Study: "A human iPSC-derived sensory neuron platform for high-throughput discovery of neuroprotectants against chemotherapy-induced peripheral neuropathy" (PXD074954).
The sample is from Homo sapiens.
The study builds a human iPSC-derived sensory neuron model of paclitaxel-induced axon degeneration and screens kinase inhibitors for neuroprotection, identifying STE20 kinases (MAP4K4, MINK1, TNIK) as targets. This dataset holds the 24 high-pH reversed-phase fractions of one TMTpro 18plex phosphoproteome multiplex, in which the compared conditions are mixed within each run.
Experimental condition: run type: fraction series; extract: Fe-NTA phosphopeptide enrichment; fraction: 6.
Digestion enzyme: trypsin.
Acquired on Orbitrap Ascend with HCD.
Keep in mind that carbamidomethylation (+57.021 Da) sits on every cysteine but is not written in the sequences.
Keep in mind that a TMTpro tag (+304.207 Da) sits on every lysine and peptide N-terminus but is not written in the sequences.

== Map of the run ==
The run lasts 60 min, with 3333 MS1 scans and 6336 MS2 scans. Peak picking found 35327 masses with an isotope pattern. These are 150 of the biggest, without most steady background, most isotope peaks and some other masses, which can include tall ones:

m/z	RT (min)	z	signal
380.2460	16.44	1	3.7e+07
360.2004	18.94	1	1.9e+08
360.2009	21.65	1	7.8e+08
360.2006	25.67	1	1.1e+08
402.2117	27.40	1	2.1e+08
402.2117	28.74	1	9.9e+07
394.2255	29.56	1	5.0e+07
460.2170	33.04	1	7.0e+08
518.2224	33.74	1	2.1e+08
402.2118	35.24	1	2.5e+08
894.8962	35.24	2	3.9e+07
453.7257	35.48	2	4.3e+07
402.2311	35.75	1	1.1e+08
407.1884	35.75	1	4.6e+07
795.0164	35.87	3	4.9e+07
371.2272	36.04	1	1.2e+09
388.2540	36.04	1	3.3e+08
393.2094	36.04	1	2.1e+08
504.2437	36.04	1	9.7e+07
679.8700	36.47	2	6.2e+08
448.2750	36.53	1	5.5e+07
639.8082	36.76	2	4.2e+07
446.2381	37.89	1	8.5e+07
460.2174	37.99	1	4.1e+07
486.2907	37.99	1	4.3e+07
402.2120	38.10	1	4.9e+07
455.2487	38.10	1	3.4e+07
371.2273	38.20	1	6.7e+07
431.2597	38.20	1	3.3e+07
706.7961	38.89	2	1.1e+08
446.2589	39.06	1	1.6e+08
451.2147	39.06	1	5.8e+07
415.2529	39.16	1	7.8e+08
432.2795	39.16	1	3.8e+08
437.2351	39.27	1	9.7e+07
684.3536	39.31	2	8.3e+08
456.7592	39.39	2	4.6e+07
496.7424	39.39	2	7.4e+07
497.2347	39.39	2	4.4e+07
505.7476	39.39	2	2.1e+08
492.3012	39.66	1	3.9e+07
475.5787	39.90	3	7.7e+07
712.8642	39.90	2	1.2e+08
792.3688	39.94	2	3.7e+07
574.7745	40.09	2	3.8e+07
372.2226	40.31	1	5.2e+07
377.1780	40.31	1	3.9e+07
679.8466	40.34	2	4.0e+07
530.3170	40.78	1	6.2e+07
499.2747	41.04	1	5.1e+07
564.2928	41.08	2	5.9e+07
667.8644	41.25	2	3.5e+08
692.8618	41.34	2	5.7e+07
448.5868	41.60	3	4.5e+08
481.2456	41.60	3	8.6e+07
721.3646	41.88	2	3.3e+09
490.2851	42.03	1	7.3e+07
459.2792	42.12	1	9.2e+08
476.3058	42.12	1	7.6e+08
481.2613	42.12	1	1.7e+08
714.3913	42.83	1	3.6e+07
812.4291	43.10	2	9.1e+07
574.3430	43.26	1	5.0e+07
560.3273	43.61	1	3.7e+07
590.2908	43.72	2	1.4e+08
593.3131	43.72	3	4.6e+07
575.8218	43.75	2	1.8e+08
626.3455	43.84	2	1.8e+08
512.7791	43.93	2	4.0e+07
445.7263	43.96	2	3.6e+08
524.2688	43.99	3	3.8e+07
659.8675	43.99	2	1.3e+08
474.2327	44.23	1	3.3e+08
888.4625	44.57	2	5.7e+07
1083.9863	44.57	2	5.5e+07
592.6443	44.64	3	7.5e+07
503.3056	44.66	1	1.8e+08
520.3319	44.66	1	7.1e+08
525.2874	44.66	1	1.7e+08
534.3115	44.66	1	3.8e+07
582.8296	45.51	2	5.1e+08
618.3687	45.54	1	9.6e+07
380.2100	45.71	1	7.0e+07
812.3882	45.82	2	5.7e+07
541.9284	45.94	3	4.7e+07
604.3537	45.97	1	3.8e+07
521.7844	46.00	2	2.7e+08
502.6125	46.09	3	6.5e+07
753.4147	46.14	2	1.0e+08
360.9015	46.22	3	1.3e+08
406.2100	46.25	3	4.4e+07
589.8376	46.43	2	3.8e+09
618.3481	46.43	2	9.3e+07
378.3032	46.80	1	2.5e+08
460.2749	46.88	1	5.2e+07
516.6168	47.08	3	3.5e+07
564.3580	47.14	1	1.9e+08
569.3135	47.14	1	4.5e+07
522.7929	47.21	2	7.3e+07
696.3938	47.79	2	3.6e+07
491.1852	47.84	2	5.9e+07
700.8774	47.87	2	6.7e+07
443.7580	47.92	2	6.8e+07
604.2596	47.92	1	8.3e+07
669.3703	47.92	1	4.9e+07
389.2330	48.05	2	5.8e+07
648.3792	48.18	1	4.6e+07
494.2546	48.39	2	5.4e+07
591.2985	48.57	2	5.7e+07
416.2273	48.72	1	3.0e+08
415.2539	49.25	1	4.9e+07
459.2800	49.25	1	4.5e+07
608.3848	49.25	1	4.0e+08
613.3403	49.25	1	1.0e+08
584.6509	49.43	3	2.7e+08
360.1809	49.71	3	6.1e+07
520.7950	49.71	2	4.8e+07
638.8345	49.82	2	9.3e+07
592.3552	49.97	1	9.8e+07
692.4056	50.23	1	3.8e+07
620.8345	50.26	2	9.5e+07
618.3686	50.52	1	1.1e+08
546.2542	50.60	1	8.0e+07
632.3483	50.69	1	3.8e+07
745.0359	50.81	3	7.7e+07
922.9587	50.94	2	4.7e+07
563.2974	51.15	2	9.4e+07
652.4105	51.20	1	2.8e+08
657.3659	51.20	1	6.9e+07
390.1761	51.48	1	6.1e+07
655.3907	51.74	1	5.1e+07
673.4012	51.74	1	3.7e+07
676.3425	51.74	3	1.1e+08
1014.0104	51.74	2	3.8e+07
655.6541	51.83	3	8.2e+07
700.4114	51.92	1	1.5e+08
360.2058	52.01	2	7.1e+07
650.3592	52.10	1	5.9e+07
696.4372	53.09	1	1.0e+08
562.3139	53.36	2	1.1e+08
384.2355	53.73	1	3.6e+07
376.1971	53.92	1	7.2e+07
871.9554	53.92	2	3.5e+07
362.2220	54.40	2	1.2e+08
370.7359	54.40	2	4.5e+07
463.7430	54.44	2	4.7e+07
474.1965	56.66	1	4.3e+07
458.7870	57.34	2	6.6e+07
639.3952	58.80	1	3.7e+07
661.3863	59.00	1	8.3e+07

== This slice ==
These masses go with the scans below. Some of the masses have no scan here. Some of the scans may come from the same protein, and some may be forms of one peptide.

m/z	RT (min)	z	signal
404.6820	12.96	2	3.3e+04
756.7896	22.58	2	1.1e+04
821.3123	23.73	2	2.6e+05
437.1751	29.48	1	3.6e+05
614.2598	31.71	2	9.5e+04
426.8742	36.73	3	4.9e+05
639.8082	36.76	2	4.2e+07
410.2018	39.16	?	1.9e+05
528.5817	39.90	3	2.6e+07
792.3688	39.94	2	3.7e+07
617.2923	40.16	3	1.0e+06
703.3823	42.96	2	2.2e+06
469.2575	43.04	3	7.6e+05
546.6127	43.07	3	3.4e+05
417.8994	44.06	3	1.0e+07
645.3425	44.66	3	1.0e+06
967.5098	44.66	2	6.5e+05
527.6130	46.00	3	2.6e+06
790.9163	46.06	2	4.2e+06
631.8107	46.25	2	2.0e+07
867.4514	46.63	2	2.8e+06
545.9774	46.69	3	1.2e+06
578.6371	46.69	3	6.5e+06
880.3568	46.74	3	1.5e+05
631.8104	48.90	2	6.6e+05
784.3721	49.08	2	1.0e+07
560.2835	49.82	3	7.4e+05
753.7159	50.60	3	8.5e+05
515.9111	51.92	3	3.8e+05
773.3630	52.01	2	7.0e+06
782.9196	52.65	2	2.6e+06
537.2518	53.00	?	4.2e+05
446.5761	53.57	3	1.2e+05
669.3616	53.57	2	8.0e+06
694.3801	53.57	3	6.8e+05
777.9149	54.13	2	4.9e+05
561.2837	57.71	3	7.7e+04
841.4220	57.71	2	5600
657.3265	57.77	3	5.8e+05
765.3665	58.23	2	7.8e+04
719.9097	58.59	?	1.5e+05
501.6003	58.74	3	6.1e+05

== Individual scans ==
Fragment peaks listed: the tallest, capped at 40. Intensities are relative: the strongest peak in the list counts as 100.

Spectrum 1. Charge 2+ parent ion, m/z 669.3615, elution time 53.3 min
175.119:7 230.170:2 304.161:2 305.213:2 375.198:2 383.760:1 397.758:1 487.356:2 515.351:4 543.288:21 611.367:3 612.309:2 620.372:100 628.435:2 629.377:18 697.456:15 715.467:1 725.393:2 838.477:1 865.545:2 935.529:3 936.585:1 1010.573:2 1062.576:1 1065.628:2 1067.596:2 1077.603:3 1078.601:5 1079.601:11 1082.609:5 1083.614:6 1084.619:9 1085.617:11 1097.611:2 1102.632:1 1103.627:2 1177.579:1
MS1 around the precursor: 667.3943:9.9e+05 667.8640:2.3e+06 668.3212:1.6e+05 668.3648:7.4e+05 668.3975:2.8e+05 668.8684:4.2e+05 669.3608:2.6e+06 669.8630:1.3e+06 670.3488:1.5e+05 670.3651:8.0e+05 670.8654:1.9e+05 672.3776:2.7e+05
Peptide call: PLIS[Phospho]PAAER (secure)
Peak assignments: y1 at 175.119; y2 at 304.161; y3 at 375.198; y5 at 543.288; b2 at 515.351; b3 at 628.435; y6-H3PO4 at 612.309; y7-H3PO4 at 725.393; y8-H3PO4 at 838.477; b4-H3PO4 at 697.456; b6-H3PO4 at 865.545; b7-H3PO4 at 936.585; b8-H3PO4 at 1065.628; a2 at 487.356; p-H3PO4^2+ at 620.372; cleaved tag at 305.213

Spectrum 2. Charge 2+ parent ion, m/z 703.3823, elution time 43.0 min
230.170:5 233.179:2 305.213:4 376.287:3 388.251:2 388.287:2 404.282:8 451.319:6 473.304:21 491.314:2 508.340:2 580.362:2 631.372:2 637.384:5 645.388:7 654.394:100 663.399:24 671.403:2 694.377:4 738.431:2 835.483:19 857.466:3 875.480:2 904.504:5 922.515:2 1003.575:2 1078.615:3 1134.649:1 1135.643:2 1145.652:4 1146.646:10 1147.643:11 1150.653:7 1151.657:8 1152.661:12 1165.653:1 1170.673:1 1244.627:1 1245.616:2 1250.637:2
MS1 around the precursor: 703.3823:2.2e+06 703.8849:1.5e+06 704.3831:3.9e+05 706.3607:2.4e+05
Peptide call: VS[Phospho]PTGEK (secure)
Peak assignments: y1 at 451.319; y2 at 580.362; y3 at 637.384; y4 at 738.431; y5 at 835.483; b1 at 404.282; y6-H3PO4 at 904.504; b2-H3PO4 at 473.304; b4-H3PO4 at 671.403; b6-H3PO4 at 857.466; a1 at 376.287; p-H3PO4^2+ at 654.394; p-H2O^2+ at 694.377; cleaved tag at 305.213

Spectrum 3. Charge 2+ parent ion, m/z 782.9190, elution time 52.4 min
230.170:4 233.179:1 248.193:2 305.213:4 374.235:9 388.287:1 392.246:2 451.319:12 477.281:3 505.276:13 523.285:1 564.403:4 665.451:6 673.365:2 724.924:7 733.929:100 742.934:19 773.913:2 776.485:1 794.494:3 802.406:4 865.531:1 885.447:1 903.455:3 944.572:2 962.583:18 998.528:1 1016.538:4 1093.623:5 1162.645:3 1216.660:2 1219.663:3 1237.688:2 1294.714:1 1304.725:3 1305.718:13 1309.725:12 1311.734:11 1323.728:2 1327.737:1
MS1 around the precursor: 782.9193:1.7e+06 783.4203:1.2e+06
Peptide call: S[Phospho]MPAETIK (secure)
Peak assignments: y1 at 451.319; y2 at 564.403; y3 at 665.451; y4 at 794.494; y5 at 865.531; y6 at 962.583; y7 at 1093.623; y4-H2O at 776.485; y6-H2O at 944.572; b2-H3PO4 at 505.276; b4-H3PO4 at 673.365; b5-H3PO4 at 802.406; b6-H3PO4 at 903.455; b7-H3PO4 at 1016.538; p-H3PO4^2+ at 733.929; p-H2O^2+ at 773.913; cleaved tag at 305.213

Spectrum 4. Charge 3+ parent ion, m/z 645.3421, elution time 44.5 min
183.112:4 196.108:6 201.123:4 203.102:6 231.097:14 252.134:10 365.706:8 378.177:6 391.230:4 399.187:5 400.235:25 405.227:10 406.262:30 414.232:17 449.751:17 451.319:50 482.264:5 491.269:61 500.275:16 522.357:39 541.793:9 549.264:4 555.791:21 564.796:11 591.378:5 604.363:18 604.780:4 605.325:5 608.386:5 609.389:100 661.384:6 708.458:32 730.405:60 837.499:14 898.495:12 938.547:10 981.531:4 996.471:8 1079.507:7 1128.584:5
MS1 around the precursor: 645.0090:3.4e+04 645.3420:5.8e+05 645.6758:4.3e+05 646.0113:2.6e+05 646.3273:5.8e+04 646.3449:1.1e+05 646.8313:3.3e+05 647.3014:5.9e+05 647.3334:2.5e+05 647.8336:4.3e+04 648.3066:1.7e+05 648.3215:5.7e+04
Peptide call: TPTGS[Phospho]PATEVSAK (secure)
Peak assignments: y1 at 451.319; y2 at 522.357; y3 at 609.389; y4 at 708.458; y5 at 837.499; y6 at 938.547; b1 at 406.262; b3 at 604.363; b4 at 661.384; b7 at 996.471; y3-H2O at 591.378; b5-H3PO4 at 730.405; b7-H3PO4 at 898.495; b8-H2O at 1079.507; b9-H3PO4 at 1128.584; int TE-CO at 203.102; int TE at 231.097; int PATE at 399.187

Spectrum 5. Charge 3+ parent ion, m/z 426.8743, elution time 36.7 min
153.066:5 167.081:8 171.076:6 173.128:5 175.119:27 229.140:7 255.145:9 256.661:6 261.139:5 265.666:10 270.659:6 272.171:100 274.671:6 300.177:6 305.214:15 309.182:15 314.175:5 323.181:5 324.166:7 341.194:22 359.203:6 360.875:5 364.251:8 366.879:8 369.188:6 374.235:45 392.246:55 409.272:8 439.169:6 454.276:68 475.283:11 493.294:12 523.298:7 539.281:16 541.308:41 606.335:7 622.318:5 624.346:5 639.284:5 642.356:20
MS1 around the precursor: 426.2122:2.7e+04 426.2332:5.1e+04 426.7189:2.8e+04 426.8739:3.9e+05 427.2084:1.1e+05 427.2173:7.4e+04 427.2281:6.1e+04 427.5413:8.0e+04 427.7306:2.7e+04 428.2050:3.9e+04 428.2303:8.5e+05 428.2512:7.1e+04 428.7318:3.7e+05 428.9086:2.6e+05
Peptide call: SM[Oxidation]TSLS[Phospho]PR (secure)
Peak assignments: y1 at 175.119; y2 at 272.171; y3 at 439.169; y5 at 639.284; b1 at 392.246; b2 at 539.281; y2-NH3 at 255.145; y3-H3PO4 at 341.194; y4-H3PO4 at 454.276; y5-H3PO4 at 541.308; y6-H3PO4 at 642.356; b2-CH4SO at 475.283; b3-H2O at 622.318; a1 at 364.251; cleaved tag at 305.214

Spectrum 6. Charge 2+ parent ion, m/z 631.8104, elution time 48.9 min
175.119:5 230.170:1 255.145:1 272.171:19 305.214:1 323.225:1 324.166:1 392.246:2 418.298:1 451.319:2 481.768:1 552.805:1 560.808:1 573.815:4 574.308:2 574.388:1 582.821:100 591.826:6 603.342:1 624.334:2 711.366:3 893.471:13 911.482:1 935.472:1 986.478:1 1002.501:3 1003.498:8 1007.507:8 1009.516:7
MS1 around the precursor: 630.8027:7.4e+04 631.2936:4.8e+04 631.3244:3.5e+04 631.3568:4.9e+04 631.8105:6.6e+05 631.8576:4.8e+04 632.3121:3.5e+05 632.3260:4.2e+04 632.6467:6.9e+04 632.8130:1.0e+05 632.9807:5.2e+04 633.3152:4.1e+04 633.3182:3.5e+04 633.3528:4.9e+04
Compared with scan 5, the neutral mass is about 15.99 Da lighter. The peaks in common include that scan's b1, y1 and y2.
Peptide call: SMTSLS[Phospho]PR (secure)
Peak assignments: y1 at 175.119; y2 at 272.171; b1 at 392.246; b3 at 624.334; b4 at 711.366; y2-NH3 at 255.145; b6-H3PO4 at 893.471; p-H3PO4^2+ at 582.821; cleaved tag at 305.214

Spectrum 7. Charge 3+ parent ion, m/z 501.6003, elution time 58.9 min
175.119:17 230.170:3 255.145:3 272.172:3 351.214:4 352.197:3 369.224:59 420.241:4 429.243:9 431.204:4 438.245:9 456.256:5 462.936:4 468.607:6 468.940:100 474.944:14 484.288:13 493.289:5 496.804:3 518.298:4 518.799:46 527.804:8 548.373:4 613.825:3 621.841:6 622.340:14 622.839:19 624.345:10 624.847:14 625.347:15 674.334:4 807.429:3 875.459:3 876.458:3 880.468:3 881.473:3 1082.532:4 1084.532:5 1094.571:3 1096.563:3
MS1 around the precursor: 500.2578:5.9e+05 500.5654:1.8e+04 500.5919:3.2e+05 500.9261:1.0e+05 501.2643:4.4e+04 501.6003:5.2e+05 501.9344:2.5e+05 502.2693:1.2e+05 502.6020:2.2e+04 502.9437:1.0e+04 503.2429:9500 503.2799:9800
Peptide call: DKDS[Phospho]PPR (secure)
Peak assignments: y1 at 175.119; y2 at 272.172; y3 at 369.224; b1 at 420.241; b3^2+ at 484.288; y2-NH3 at 255.145; y3-H2O at 351.214; y3-NH3 at 352.197; y4-H3PO4 at 438.245; y6-H3PO4^2+ at 493.289; b4-H3PO4^2+ at 518.799; p-H3PO4^3+ at 468.940

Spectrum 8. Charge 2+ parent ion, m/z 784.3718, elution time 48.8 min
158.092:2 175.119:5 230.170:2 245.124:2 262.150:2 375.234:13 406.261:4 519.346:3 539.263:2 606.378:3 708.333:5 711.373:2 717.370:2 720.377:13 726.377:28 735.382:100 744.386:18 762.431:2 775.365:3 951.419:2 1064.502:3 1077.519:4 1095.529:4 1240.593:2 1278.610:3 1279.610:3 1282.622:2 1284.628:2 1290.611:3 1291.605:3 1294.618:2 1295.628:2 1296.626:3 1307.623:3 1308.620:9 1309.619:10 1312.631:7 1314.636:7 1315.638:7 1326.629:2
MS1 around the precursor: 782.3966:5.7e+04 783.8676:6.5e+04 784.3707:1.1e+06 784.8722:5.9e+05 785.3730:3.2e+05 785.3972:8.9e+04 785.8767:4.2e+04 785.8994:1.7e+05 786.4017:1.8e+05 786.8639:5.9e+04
Peptide call: TLSSS[Phospho]SMDLSR (uncertain); or TLSS[Phospho]SSMDLSR (uncertain)
Peak assignments for the leading candidate: y1 at 175.119; y2 at 262.150; y3 at 375.234; y6 at 708.333; b1 at 406.261; b2 at 519.346; b3 at 606.378; y1-NH3 at 158.092; y2-NH3 at 245.124; y9-H3PO4 at 951.419; y10-H3PO4 at 1064.502; b5-H3PO4 at 762.431; b8-H3PO4 at 1095.529; p-H3PO4^2+ at 735.382; p-H2O^2+ at 775.365

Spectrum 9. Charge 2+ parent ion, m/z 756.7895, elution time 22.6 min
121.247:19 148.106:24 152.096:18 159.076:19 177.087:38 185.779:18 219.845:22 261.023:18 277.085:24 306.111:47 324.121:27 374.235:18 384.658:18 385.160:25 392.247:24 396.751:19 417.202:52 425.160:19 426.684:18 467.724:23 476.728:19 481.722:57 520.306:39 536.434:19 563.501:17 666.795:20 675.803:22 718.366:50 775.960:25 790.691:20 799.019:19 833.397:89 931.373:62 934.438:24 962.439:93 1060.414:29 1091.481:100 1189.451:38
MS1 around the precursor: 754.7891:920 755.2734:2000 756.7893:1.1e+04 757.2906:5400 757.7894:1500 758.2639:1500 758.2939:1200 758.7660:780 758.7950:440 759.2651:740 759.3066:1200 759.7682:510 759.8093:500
Peptide call: SQT[Phospho]DDEEM[Oxidation]TG (secure)
Peak assignments: y2 at 177.087; y3 at 324.121; b1 at 392.247; b2 at 520.306; b5 at 931.373; b6 at 1060.414; b7 at 1189.451; y2-H2O at 159.076; y3-H2O at 306.111; b4-H3PO4 at 718.366; b5-H3PO4 at 833.397; b6-H3PO4 at 962.439; b7-H3PO4 at 1091.481; int EM[Oxidation] at 277.085

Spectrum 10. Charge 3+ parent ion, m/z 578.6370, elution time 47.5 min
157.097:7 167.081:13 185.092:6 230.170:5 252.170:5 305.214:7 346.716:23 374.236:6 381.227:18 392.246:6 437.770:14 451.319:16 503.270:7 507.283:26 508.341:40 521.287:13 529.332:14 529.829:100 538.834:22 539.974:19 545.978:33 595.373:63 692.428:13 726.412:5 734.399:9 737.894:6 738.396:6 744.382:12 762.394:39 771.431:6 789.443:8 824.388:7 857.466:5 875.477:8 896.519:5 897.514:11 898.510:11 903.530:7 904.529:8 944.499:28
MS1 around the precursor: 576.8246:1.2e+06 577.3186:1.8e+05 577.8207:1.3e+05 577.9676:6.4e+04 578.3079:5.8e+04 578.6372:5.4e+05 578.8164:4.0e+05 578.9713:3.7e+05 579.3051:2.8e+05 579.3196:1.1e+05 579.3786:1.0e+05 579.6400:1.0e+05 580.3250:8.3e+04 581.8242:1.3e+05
Peptide call: SEGPSLS[Phospho]PSGK (secure)
Peak assignments: y1 at 451.319; y2 at 508.341; y3 at 595.373; y4 at 692.428; y4^2+ at 346.716; b1 at 392.246; b2 at 521.287; b5 at 762.394; b6 at 875.477; y5-H3PO4^2+ at 381.227; y6-H3PO4^2+ at 437.770; b5-H2O at 744.382; b6-H2O at 857.466; b7-H3PO4 at 944.499; a5 at 734.399; p-H3PO4^3+ at 545.978; int PS-CO at 157.097; int PS-H2O at 167.081; int PS at 185.092; cleaved tag at 305.214

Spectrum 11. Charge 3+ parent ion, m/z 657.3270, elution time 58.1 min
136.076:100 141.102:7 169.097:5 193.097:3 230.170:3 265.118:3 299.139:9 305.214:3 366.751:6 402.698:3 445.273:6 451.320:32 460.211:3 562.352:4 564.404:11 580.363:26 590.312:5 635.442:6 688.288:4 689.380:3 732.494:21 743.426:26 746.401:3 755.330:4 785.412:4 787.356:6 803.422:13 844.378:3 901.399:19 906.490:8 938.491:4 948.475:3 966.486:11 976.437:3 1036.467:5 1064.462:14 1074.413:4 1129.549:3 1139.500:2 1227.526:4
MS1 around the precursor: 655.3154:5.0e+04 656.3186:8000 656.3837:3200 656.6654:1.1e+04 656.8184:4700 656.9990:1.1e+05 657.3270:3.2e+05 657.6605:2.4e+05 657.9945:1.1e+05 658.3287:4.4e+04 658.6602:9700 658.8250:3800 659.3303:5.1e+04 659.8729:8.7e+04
Peptide call: AS[Phospho]PDM[Oxidation]DGYPALK isolated at M+1 (secure)
Peak assignments: y1 at 451.320; y2 at 564.404; y3 at 635.442; y4 at 732.494; y4^2+ at 366.751; b4 at 755.330; b7 at 1074.413; b2-H3PO4 at 445.273; b7-H3PO4 at 976.437; b8-H3PO4 at 1139.500; int PA-CO at 141.102; int PA at 169.097; imm. Y at 136.076; cleaved tag at 305.214

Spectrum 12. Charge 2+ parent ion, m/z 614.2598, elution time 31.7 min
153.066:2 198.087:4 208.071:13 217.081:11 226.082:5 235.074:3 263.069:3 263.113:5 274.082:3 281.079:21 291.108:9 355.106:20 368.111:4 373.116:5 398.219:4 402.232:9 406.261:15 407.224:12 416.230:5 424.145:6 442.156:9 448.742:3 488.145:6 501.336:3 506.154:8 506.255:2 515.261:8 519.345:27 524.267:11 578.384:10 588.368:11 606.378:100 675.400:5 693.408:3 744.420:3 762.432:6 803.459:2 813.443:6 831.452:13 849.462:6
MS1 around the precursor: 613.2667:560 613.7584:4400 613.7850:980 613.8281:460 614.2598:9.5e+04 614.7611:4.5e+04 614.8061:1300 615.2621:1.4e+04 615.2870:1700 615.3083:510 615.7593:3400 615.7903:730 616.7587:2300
Peptide call: TLSSS[Phospho]SM[Oxidation]D (favoured); or TLSSSS[Phospho]M[Oxidation]D (outside chance); or TLSS[Phospho]SSM[Oxidation]D (outside chance)
Peak assignments for the leading candidate: y2 at 281.079; y3 at 368.111; b1 at 406.261; b2 at 519.345; b3 at 606.378; b4 at 693.408; y2-CH4SO at 217.081; y2-H2O at 263.069; b2-H2O at 501.336; b3-H2O at 588.368; b4-H2O at 675.400; b5-H3PO4 at 762.432; b6-H3PO4 at 849.462; a3 at 578.384; int SM[Oxidation] at 235.074

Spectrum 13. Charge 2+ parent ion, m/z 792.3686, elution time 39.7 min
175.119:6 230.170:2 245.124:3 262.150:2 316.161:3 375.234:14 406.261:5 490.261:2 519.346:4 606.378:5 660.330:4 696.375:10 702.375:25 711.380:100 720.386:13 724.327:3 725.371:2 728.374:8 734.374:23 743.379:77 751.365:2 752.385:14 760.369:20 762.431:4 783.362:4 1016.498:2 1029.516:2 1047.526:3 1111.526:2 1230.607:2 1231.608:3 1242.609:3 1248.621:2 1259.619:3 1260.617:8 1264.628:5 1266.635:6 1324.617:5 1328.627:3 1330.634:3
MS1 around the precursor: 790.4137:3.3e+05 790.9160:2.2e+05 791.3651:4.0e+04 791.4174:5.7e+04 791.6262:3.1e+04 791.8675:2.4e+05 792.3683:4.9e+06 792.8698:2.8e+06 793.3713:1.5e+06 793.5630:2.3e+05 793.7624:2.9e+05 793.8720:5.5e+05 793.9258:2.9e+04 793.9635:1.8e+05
Peptide call: TLSS[Phospho]SSM[Oxidation]DLSR (uncertain); or TLSSS[Phospho]SM[Oxidation]DLSR (uncertain)
Peak assignments for the leading candidate: y1 at 175.119; y2 at 262.150; y3 at 375.234; y4 at 490.261; y6 at 724.327; b1 at 406.261; b2 at 519.346; b3 at 606.378; y2-NH3 at 245.124; y6-CH4SO at 660.330; b5-H3PO4 at 762.431; b8-H3PO4 at 1111.526; p-H3PO4^2+ at 743.379; p-CH4SO^2+ at 760.369; p-H2O^2+ at 783.362

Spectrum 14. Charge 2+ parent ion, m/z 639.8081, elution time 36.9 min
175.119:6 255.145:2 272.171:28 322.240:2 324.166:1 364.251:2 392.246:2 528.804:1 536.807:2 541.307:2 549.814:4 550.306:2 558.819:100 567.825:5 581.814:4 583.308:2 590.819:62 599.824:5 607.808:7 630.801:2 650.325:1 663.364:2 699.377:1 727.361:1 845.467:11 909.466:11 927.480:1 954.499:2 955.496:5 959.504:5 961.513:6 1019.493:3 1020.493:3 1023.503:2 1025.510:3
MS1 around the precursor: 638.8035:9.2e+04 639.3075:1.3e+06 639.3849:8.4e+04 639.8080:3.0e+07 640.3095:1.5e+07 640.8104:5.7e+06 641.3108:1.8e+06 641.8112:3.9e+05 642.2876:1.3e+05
Same neutral mass as scan 5, at another charge and at about the same time. Shared peaks include that scan's b1, y1 and y2.
Peptide call: SM[Oxidation]TSLS[Phospho]PR (secure)
Peak assignments: y1 at 175.119; y2 at 272.171; b1 at 392.246; b4 at 727.361; y2-NH3 at 255.145; y5-H3PO4 at 541.307; b4-CH4SO at 663.364; b6-H3PO4 at 909.466; a1 at 364.251; p-H3PO4^2+ at 590.819; p-CH4SO^2+ at 607.808; p-H2O^2+ at 630.801

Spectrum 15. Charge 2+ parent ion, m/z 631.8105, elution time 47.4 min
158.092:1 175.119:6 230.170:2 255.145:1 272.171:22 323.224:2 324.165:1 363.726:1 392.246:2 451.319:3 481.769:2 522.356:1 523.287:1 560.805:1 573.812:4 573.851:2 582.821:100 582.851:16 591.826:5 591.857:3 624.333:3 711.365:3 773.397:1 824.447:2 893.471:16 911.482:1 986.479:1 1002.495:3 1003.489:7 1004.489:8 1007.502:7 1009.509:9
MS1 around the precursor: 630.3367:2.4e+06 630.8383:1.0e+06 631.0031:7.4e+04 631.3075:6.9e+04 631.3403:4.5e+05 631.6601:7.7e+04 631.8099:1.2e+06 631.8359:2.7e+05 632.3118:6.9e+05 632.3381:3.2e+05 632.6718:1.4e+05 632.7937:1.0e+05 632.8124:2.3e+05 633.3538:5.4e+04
The same precursor as scan 6, but 2 min earlier. Shared peaks include scan 6's b1, b3, b4, y1 and y2.
Peptide call: SMTSLS[Phospho]PR (secure)
Peak assignments: y1 at 175.119; y2 at 272.171; b1 at 392.246; b2 at 523.287; b3 at 624.333; b4 at 711.365; b5 at 824.447; y1-NH3 at 158.092; y2-NH3 at 255.145; y7-H3PO4 at 773.397; b6-H3PO4 at 893.471; p-H3PO4^2+ at 582.821

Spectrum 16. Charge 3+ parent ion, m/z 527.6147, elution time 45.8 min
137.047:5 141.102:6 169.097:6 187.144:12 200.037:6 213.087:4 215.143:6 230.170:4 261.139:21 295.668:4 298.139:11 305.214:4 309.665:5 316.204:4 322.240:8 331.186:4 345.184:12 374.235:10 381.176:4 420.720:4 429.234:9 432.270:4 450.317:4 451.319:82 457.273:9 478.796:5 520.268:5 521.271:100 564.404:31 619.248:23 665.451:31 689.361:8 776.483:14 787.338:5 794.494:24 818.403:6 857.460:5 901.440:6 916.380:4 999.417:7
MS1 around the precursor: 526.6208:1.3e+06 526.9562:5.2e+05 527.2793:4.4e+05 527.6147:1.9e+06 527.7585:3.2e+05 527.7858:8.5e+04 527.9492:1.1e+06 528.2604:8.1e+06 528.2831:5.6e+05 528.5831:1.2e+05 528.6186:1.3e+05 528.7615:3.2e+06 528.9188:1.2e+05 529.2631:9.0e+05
Against scan 3, the neutral mass is about 16.00 Da heavier. The peaks in common include that scan's y1, y2, y3 and y4.
Peptide call: S[Phospho]M[Oxidation]PAETIK (secure)
Peak assignments: y1 at 451.319; y2 at 564.404; y3 at 665.451; y4 at 794.494; b2 at 619.248; b4 at 787.338; b5 at 916.380; y4-H2O at 776.483; b2-H3PO4 at 521.271; b4-H3PO4 at 689.361; b5-H3PO4 at 818.403; b6-H2O at 999.417; int PA-CO at 141.102; int PA at 169.097; int PAE at 298.139; cleaved tag at 305.214

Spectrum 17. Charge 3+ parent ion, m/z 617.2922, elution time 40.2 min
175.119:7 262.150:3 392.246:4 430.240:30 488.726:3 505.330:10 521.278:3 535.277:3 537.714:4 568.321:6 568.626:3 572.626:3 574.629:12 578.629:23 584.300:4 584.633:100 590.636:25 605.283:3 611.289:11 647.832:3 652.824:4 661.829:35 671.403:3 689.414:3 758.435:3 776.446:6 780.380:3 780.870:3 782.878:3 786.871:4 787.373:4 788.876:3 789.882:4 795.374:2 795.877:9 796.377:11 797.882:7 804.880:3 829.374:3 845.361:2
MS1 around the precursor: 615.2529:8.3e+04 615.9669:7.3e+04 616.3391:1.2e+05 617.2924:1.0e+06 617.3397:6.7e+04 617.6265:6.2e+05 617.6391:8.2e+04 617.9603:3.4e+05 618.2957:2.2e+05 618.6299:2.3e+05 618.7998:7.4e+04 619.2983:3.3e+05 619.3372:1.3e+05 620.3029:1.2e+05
Peptide call: no reliable match

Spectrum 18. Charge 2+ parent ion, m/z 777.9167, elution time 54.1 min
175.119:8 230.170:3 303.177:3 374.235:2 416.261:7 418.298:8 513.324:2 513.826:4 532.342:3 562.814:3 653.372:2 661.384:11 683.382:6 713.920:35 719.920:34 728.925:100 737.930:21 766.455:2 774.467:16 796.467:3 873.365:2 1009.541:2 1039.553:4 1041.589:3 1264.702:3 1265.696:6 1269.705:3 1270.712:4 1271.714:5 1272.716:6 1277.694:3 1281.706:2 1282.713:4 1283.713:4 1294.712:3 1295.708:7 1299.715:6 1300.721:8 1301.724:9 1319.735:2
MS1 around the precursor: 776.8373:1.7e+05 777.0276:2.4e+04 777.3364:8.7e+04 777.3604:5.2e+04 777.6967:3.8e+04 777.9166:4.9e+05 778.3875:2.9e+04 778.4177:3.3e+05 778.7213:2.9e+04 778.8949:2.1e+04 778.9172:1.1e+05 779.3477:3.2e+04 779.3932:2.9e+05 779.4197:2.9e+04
Peptide call: LNELPS[Phospho]TLQR (uncertain); or LNELPST[Phospho]LQR (uncertain)
Peak assignments for the leading candidate: y1 at 175.119; y2 at 303.177; y3 at 416.261; b1 at 418.298; b2 at 532.342; b3 at 661.384; b4 at 774.467; y6-H3PO4 at 683.382; y7-H3PO4 at 796.467; y9-H3PO4 at 1039.553; b7-H3PO4 at 1041.589; p-H3PO4^2+ at 728.925

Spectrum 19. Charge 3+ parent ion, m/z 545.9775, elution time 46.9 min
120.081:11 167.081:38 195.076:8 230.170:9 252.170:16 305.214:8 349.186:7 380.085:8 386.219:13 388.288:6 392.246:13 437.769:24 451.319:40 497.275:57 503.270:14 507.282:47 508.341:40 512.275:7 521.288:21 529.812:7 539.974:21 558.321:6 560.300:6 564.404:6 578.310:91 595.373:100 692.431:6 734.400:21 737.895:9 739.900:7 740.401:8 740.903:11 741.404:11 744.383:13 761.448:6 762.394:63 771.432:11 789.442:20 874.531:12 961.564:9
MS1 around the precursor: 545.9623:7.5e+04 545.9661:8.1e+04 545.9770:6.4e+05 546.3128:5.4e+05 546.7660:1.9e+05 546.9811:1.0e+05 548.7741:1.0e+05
Against scan 10, this peptide measures about 97.98 Da lighter. Recurring here: scan 10's b1, b2, b5, y1, y2, y3 and y4.
Peptide call: SEGPSLS[Dehydrated]PSGK (probable)
Peak assignments: y1 at 451.319; y2 at 508.341; y3 at 595.373; y4 at 692.431; y5 at 761.448; y6 at 874.531; y6^2+ at 437.769; y7 at 961.564; y8^2+ at 529.812; y9^2+ at 558.321; b1 at 392.246; b2 at 521.288; b3 at 578.310; b5 at 762.394; b3-H2O at 560.300; b5-H2O at 744.383; a5 at 734.400; p-H2O^3+ at 539.974; int S[Dehydrated]P at 167.081; cleaved tag at 305.214

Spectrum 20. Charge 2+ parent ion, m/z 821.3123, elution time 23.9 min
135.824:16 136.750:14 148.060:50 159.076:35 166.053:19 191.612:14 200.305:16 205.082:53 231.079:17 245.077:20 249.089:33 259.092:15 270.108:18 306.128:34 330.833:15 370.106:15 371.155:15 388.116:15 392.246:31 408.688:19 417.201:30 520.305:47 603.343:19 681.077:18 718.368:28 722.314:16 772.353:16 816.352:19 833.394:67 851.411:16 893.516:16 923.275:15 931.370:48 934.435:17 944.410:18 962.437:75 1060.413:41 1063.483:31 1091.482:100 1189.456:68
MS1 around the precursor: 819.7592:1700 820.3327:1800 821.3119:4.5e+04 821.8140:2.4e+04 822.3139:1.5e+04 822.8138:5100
Relative to scan 9, this peptide measures about 129.05 Da heavier. The peaks in common include scan 9's b1, b2, b5, b6 and b7. Moved by the same mass: that scan's y2 to 306.128 (y3 here).
Peptide call: SQT[Phospho]DDEEM[Oxidation]TGE (secure)
Peak assignments: y1 at 148.060; y2 at 205.082; y3 at 306.128; b1 at 392.246; b2 at 520.305; b4 at 816.352; b5 at 931.370; b6 at 1060.413; b7 at 1189.456; b3-H3PO4 at 603.343; b4-H3PO4 at 718.368; b5-H3PO4 at 833.394; b6-H3PO4 at 962.437; b7-H3PO4 at 1091.482; int TG at 159.076; int M[Oxidation]T-H2O at 231.079; int DE at 245.077; int M[Oxidation]T at 249.089; int EE at 259.092

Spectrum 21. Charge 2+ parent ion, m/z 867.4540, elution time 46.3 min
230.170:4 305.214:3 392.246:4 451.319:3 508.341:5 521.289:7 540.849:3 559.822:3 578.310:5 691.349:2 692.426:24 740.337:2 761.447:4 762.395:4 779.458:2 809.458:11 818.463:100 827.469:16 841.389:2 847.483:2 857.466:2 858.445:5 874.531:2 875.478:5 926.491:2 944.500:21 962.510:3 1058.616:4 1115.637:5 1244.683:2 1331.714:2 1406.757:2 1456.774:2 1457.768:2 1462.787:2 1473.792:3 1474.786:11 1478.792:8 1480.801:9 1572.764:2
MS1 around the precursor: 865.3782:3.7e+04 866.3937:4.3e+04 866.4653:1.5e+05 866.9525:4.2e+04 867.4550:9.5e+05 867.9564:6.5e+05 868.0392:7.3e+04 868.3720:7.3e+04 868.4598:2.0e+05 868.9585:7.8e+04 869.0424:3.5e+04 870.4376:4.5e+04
The same neutral mass as scan 10, in a different charge state. The peaks in common include scan 10's b1, b2, b5, b6, y1, y2 and y4.
Peptide call: SEGPSLS[Phospho]PSGK (secure)
Peak assignments: y1 at 451.319; y2 at 508.341; y4 at 692.426; b1 at 392.246; b2 at 521.289; b3 at 578.310; b5 at 762.395; b6 at 875.478; y5-H3PO4 at 761.447; y6-H3PO4 at 874.531; y8-H3PO4 at 1058.616; y9-H3PO4 at 1115.637; y10-H3PO4 at 1244.683; b6-H2O at 857.466; b7-H3PO4 at 944.500; a6 at 847.483; p-H3PO4^2+ at 818.463; p-H2O^2+ at 858.445; cleaved tag at 305.214

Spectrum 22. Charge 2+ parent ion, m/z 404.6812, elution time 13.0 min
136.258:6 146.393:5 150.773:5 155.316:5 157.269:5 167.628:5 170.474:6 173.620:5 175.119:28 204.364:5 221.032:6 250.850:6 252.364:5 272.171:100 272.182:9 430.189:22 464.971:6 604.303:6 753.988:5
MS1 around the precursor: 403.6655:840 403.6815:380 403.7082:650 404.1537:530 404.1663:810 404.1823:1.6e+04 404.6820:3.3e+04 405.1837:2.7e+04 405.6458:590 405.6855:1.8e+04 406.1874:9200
Peptide call: unassigned

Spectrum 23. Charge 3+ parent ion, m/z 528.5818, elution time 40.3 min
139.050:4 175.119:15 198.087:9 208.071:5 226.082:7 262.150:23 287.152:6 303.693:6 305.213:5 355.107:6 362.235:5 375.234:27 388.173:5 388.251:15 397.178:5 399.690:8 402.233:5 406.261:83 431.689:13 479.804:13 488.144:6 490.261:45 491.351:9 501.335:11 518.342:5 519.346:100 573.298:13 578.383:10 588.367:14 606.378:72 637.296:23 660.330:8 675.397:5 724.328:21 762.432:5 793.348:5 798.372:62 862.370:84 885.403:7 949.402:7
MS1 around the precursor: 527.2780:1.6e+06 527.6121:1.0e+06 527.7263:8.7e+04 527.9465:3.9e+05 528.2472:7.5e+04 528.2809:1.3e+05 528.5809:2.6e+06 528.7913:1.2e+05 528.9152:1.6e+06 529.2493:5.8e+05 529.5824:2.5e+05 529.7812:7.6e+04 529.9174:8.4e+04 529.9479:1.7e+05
Peptide call: TLSSS[Phospho]SM[Oxidation]DLSR (probable); or TLSS[Phospho]SSM[Oxidation]DLSR (outside chance); or TLSSSS[Phospho]M[Oxidation]DLSR (outside chance)
Peak assignments for the leading candidate: y1 at 175.119; y2 at 262.150; y3 at 375.234; y4 at 490.261; y5 at 637.296; y6 at 724.328; b1 at 406.261; b2 at 519.346; b3 at 606.378; y5-CH4SO at 573.298; y6-CH4SO at 660.330; y7-H3PO4 at 793.348; y7-H3PO4^2+ at 397.178; b2-H2O at 501.335; b3-H2O at 588.367; b4-H2O at 675.397; b5-H3PO4 at 762.432; a2 at 491.351; a3 at 578.383; cleaved tag at 305.213

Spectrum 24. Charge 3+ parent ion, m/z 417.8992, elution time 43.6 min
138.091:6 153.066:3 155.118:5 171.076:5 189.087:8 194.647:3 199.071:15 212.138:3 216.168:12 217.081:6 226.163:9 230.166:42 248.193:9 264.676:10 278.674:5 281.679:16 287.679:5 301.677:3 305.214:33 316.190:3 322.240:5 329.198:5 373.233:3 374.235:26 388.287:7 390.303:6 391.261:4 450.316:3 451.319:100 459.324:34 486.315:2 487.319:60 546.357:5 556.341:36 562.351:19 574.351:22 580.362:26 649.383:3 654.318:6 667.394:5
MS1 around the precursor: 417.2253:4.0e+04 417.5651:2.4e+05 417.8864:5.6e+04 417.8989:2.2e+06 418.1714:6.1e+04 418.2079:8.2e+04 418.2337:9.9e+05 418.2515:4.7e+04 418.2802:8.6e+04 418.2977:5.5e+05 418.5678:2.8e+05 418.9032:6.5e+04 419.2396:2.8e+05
Peptide call: unknown

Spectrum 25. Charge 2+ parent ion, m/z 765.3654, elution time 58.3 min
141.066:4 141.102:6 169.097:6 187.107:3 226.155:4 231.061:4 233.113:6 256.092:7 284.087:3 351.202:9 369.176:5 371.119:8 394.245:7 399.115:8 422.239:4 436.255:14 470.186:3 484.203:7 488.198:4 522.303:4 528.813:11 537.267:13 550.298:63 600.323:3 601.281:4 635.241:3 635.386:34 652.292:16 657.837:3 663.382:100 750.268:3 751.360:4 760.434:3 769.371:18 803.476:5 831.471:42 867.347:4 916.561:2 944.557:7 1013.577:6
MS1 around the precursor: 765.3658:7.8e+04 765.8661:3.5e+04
Peptide call: MNIPALS[Phospho]ADDV (secure)
Peak assignments: y2 at 233.113; y8 at 867.347; b1 at 436.255; b2 at 550.298; b3 at 663.382; b4 at 760.434; b5 at 831.471; b6 at 944.557; y5-H3PO4 at 488.198; y6-H3PO4 at 601.281; y8-H3PO4 at 769.371; b7-H3PO4 at 1013.577; a2 at 522.303; a3 at 635.386; a5 at 803.476; a6 at 916.561; int PA-CO at 141.102; int PA at 169.097; int DD at 231.061; int PALS[Phospho]AD at 635.241

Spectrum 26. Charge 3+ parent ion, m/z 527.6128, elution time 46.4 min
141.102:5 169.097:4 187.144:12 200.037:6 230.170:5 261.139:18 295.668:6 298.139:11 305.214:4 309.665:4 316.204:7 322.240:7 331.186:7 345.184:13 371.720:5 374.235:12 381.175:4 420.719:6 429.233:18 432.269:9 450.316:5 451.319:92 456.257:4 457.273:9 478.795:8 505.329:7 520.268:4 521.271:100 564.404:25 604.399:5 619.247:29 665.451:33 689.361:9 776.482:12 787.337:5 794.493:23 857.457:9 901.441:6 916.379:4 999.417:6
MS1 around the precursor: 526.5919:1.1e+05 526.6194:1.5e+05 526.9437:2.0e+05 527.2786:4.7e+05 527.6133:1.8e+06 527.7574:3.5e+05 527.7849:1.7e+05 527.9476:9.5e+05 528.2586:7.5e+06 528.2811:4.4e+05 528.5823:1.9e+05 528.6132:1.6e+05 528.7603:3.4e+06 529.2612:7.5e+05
The same precursor as scan 16. Recurring here: scan 16's b2, b4, b5, y1, y2, y3 and y4.
Peptide call: S[Phospho]M[Oxidation]PAETIK (secure)
Peak assignments: y1 at 451.319; y2 at 564.404; y3 at 665.451; y4 at 794.493; b2 at 619.247; b4 at 787.337; b5 at 916.379; y4-H2O at 776.482; b2-H3PO4 at 521.271; b4-H3PO4 at 689.361; b6-H2O at 999.417; int PA-CO at 141.102; int PA at 169.097; int PAE at 298.139; cleaved tag at 305.214

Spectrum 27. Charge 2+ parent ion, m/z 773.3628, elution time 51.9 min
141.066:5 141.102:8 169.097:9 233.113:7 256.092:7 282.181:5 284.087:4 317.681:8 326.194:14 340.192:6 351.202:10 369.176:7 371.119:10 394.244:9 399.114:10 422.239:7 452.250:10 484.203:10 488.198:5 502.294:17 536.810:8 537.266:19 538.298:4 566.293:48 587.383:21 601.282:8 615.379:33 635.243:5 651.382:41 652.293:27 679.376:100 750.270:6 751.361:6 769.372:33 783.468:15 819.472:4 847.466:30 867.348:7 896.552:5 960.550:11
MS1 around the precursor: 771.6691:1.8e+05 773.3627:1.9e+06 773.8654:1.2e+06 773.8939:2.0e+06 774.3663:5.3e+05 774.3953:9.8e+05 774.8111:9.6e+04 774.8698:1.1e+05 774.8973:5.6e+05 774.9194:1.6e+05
Against scan 25, the neutral mass is about 15.99 Da heavier. Shared peaks include scan 25's y2 and y8. Moved by the same mass: scan 25's b1 to 452.250, b2 to 566.293, b3 to 679.376, b5 to 847.466, b6 to 960.550.
Peptide call: M[Oxidation]NIPALS[Phospho]ADDV (secure)
Peak assignments: y2 at 233.113; y8 at 867.348; b1 at 452.250; b2 at 566.293; b3 at 679.376; b5 at 847.466; b6 at 960.550; y5-H3PO4 at 488.198; y6-H3PO4 at 601.282; y8-H3PO4 at 769.372; b2-CH4SO at 502.294; b3-CH4SO at 615.379; b5-CH4SO at 783.468; b6-CH4SO at 896.552; a2 at 538.298; a3 at 651.382; a5 at 819.472; int PA-CO at 141.102; int PA at 169.097; int IPA at 282.181; int PALS[Phospho]AD at 635.243

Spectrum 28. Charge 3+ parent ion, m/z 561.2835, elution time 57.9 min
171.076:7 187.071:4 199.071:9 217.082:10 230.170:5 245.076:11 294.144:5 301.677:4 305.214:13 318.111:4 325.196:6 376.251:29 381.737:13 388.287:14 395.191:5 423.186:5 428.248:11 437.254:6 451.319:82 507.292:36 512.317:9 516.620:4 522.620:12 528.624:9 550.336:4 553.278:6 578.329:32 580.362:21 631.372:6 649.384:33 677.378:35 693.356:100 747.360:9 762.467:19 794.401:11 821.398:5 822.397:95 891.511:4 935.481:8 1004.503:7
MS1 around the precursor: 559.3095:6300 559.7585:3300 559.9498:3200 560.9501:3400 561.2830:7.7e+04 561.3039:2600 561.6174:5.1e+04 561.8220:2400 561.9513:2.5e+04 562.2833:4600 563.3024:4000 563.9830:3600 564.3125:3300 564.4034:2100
Peptide call: AMADELS[Phospho]EK (secure)
Peak assignments: y1 at 451.319; y2 at 580.362; y3 at 747.360; b1 at 376.251; b2 at 507.292; b3 at 578.329; b4 at 693.356; b5 at 822.397; b6 at 935.481; y3-H3PO4 at 649.384; y3-H3PO4^2+ at 325.196; y4-H3PO4 at 762.467; y4-H3PO4^2+ at 381.737; y5-H3PO4 at 891.511; b7-H3PO4 at 1004.503; a3 at 550.336; a5 at 794.401; p-H3PO4^3+ at 528.624; int AD at 187.071; int DE-CO at 217.082; int DE at 245.076; int MAD at 318.111; cleaved tag at 305.214

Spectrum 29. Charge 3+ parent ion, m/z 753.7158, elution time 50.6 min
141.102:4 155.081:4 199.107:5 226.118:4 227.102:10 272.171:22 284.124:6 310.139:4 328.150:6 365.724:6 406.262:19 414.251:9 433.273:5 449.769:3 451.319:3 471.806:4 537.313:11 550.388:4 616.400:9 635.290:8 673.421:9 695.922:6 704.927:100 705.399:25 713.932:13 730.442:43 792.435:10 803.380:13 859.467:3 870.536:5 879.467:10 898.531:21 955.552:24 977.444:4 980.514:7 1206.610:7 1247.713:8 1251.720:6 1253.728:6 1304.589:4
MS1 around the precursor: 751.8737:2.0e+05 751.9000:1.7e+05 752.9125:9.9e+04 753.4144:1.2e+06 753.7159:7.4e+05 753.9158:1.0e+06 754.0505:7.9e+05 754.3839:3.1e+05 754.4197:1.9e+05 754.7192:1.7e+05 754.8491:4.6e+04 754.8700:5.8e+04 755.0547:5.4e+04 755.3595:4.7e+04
Peptide call: TPLGGPAGPETSSPAPVS[Phospho]PR (secure)
Peak assignments: y2 at 272.171; y5 at 635.290; y7 at 803.380; y9 at 977.444; y12 at 1304.589; b1 at 406.262; b3 at 616.400; b4 at 673.421; b5 at 730.442; b7 at 898.531; b8 at 955.552; y5-H3PO4 at 537.313; y7-H3PO4 at 705.399; y8-H3PO4 at 792.435; y9-H3PO4 at 879.467; y10-H3PO4 at 980.514; y12-H3PO4 at 1206.610; a7 at 870.536; int GP at 155.081; int PE-CO at 199.107; int GPA at 226.118; int PE at 227.102; int GPE at 284.124; int PET-H2O at 310.139; int PET at 328.150

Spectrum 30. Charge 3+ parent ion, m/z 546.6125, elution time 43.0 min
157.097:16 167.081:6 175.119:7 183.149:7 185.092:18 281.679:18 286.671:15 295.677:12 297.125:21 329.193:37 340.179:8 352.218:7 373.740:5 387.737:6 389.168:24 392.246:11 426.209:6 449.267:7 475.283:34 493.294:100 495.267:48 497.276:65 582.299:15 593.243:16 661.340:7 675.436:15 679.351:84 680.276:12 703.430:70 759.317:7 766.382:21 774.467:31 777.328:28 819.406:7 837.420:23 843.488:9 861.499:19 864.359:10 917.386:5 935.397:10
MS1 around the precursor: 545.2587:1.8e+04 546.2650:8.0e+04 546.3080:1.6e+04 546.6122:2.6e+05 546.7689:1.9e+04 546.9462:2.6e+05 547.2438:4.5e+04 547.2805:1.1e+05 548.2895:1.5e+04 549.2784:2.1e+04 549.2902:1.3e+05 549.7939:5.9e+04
Peptide call: STPLASPSPS[Phospho]PGR (secure)
Peak assignments: y1 at 175.119; y3 at 329.193; y5 at 593.243; y5^2+ at 297.125; y6 at 680.276; y7 at 777.328; y7^2+ at 389.168; y8 at 864.359; y9 at 935.397; b1 at 392.246; b2 at 493.294; b4 at 703.430; b5 at 774.467; b6 at 861.499; y5-H3PO4 at 495.267; y6-H3PO4 at 582.299; y7-H3PO4 at 679.351; y7-H2O at 759.317; y7-H3PO4^2+ at 340.179; y8-H3PO4 at 766.382; y9-H3PO4 at 837.420; y9-H2O at 917.386; b2-H2O at 475.283; b6-H2O at 843.488; a4 at 675.436; int SP-CO at 157.097; int SP-H2O at 167.081; int SP at 185.092

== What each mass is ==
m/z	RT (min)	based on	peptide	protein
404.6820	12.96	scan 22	not assigned	-
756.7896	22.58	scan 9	SQT[Phospho]DDEEM[Oxidation]TG	KXD1
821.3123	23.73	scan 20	SQT[Phospho]DDEEM[Oxidation]TGE	KXD1
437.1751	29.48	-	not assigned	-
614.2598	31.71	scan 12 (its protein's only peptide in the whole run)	TLSSS[Phospho]SM[Oxidation]D (site uncertain)	KLC2 (rests on one peptide)
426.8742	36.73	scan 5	SM[Oxidation]TSLS[Phospho]PR	WWC1
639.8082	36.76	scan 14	SM[Oxidation]TSLS[Phospho]PR	WWC1
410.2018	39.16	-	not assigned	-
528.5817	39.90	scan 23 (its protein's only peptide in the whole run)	TLSSS[Phospho]SM[Oxidation]DLSR (site uncertain)	KLC2 (rests on one peptide)
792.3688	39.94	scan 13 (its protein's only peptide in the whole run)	TLSS[Phospho]SSM[Oxidation]DLSR (site uncertain)	KLC2 (rests on one peptide)
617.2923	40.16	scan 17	not assigned	-
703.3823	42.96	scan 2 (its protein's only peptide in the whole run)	VS[Phospho]PTGEK	NDUFS6 (rests on one peptide)
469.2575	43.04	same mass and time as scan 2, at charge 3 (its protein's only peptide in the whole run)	VS[Phospho]PTGEK	NDUFS6 (rests on one peptide)
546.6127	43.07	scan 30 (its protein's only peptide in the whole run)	STPLASPSPS[Phospho]PGR	AHCTF1 (rests on one peptide)
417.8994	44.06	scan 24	not assigned	-
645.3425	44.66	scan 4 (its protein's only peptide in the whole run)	TPTGS[Phospho]PATEVSAK	KDM2B (rests on one peptide)
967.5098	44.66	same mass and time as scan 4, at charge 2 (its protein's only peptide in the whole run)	TPTGS[Phospho]PATEVSAK	KDM2B (rests on one peptide)
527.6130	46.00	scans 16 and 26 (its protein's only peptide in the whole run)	S[Phospho]M[Oxidation]PAETIK	BICC1 (rests on one peptide)
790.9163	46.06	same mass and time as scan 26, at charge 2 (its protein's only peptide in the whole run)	S[Phospho]M[Oxidation]PAETIK	BICC1 (rests on one peptide)
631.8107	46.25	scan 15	SMTSLS[Phospho]PR	WWC1
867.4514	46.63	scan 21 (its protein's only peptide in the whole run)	SEGPSLS[Phospho]PSGK	C17orf100 (rests on one peptide)
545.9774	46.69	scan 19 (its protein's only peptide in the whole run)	SEGPSLS[Dehydrated]PSGK	C17orf100 (rests on one peptide)
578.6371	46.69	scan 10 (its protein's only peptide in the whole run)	SEGPSLS[Phospho]PSGK	C17orf100 (rests on one peptide)
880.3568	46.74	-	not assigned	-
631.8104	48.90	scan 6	SMTSLS[Phospho]PR	WWC1
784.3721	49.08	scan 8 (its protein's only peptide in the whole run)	TLSSS[Phospho]SMDLSR (site uncertain)	KLC2 (rests on one peptide)
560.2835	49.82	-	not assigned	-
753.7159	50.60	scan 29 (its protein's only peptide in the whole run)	TPLGGPAGPETSSPAPVS[Phospho]PR	RSPH4A (rests on one peptide)
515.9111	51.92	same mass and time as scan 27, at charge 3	M[Oxidation]NIPALS[Phospho]ADDV	WWC1
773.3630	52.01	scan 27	M[Oxidation]NIPALS[Phospho]ADDV	WWC1
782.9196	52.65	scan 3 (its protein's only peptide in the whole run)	S[Phospho]MPAETIK	BICC1 (rests on one peptide)
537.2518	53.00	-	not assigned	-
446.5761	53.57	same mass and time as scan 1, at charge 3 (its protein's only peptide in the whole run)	PLIS[Phospho]PAAER	SLC4A4 (rests on one peptide)
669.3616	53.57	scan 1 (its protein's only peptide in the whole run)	PLIS[Phospho]PAAER	SLC4A4 (rests on one peptide)
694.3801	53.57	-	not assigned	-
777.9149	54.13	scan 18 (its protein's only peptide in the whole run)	LNELPS[Phospho]TLQR (site uncertain)	NUMBL (rests on one peptide)
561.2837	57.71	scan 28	AMADELS[Phospho]EK	CAV1
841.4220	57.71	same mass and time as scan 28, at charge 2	AMADELS[Phospho]EK	CAV1
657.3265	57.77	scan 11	AS[Phospho]PDM[Oxidation]DGYPALK isolated at M+1	WWC1
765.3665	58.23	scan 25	MNIPALS[Phospho]ADDV	WWC1
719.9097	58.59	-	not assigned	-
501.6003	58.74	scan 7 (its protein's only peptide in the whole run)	DKDS[Phospho]PPR	ANKRD11 (rests on one peptide)

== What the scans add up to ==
- Scans 5, 6, 11, 14, 15, 25 and 27: 3 peptides of Protein KIBRA (WWC1, Q8IX03). These scans cover residues 530-537, 875-886 and 1103-1113 of its 1113 residues.
- Scans 8, 12, 13 and 23: 2 peptides of Kinesin light chain 2 (KLC2, Q9H0B6). These scans cover residues 606-616 of its 622 residues.
- Scans 9 and 20: 2 peptides of KxDL motif-containing protein 1 (KXD1, Q9BQD3). These scans cover residues 166-176 of its 176 residues.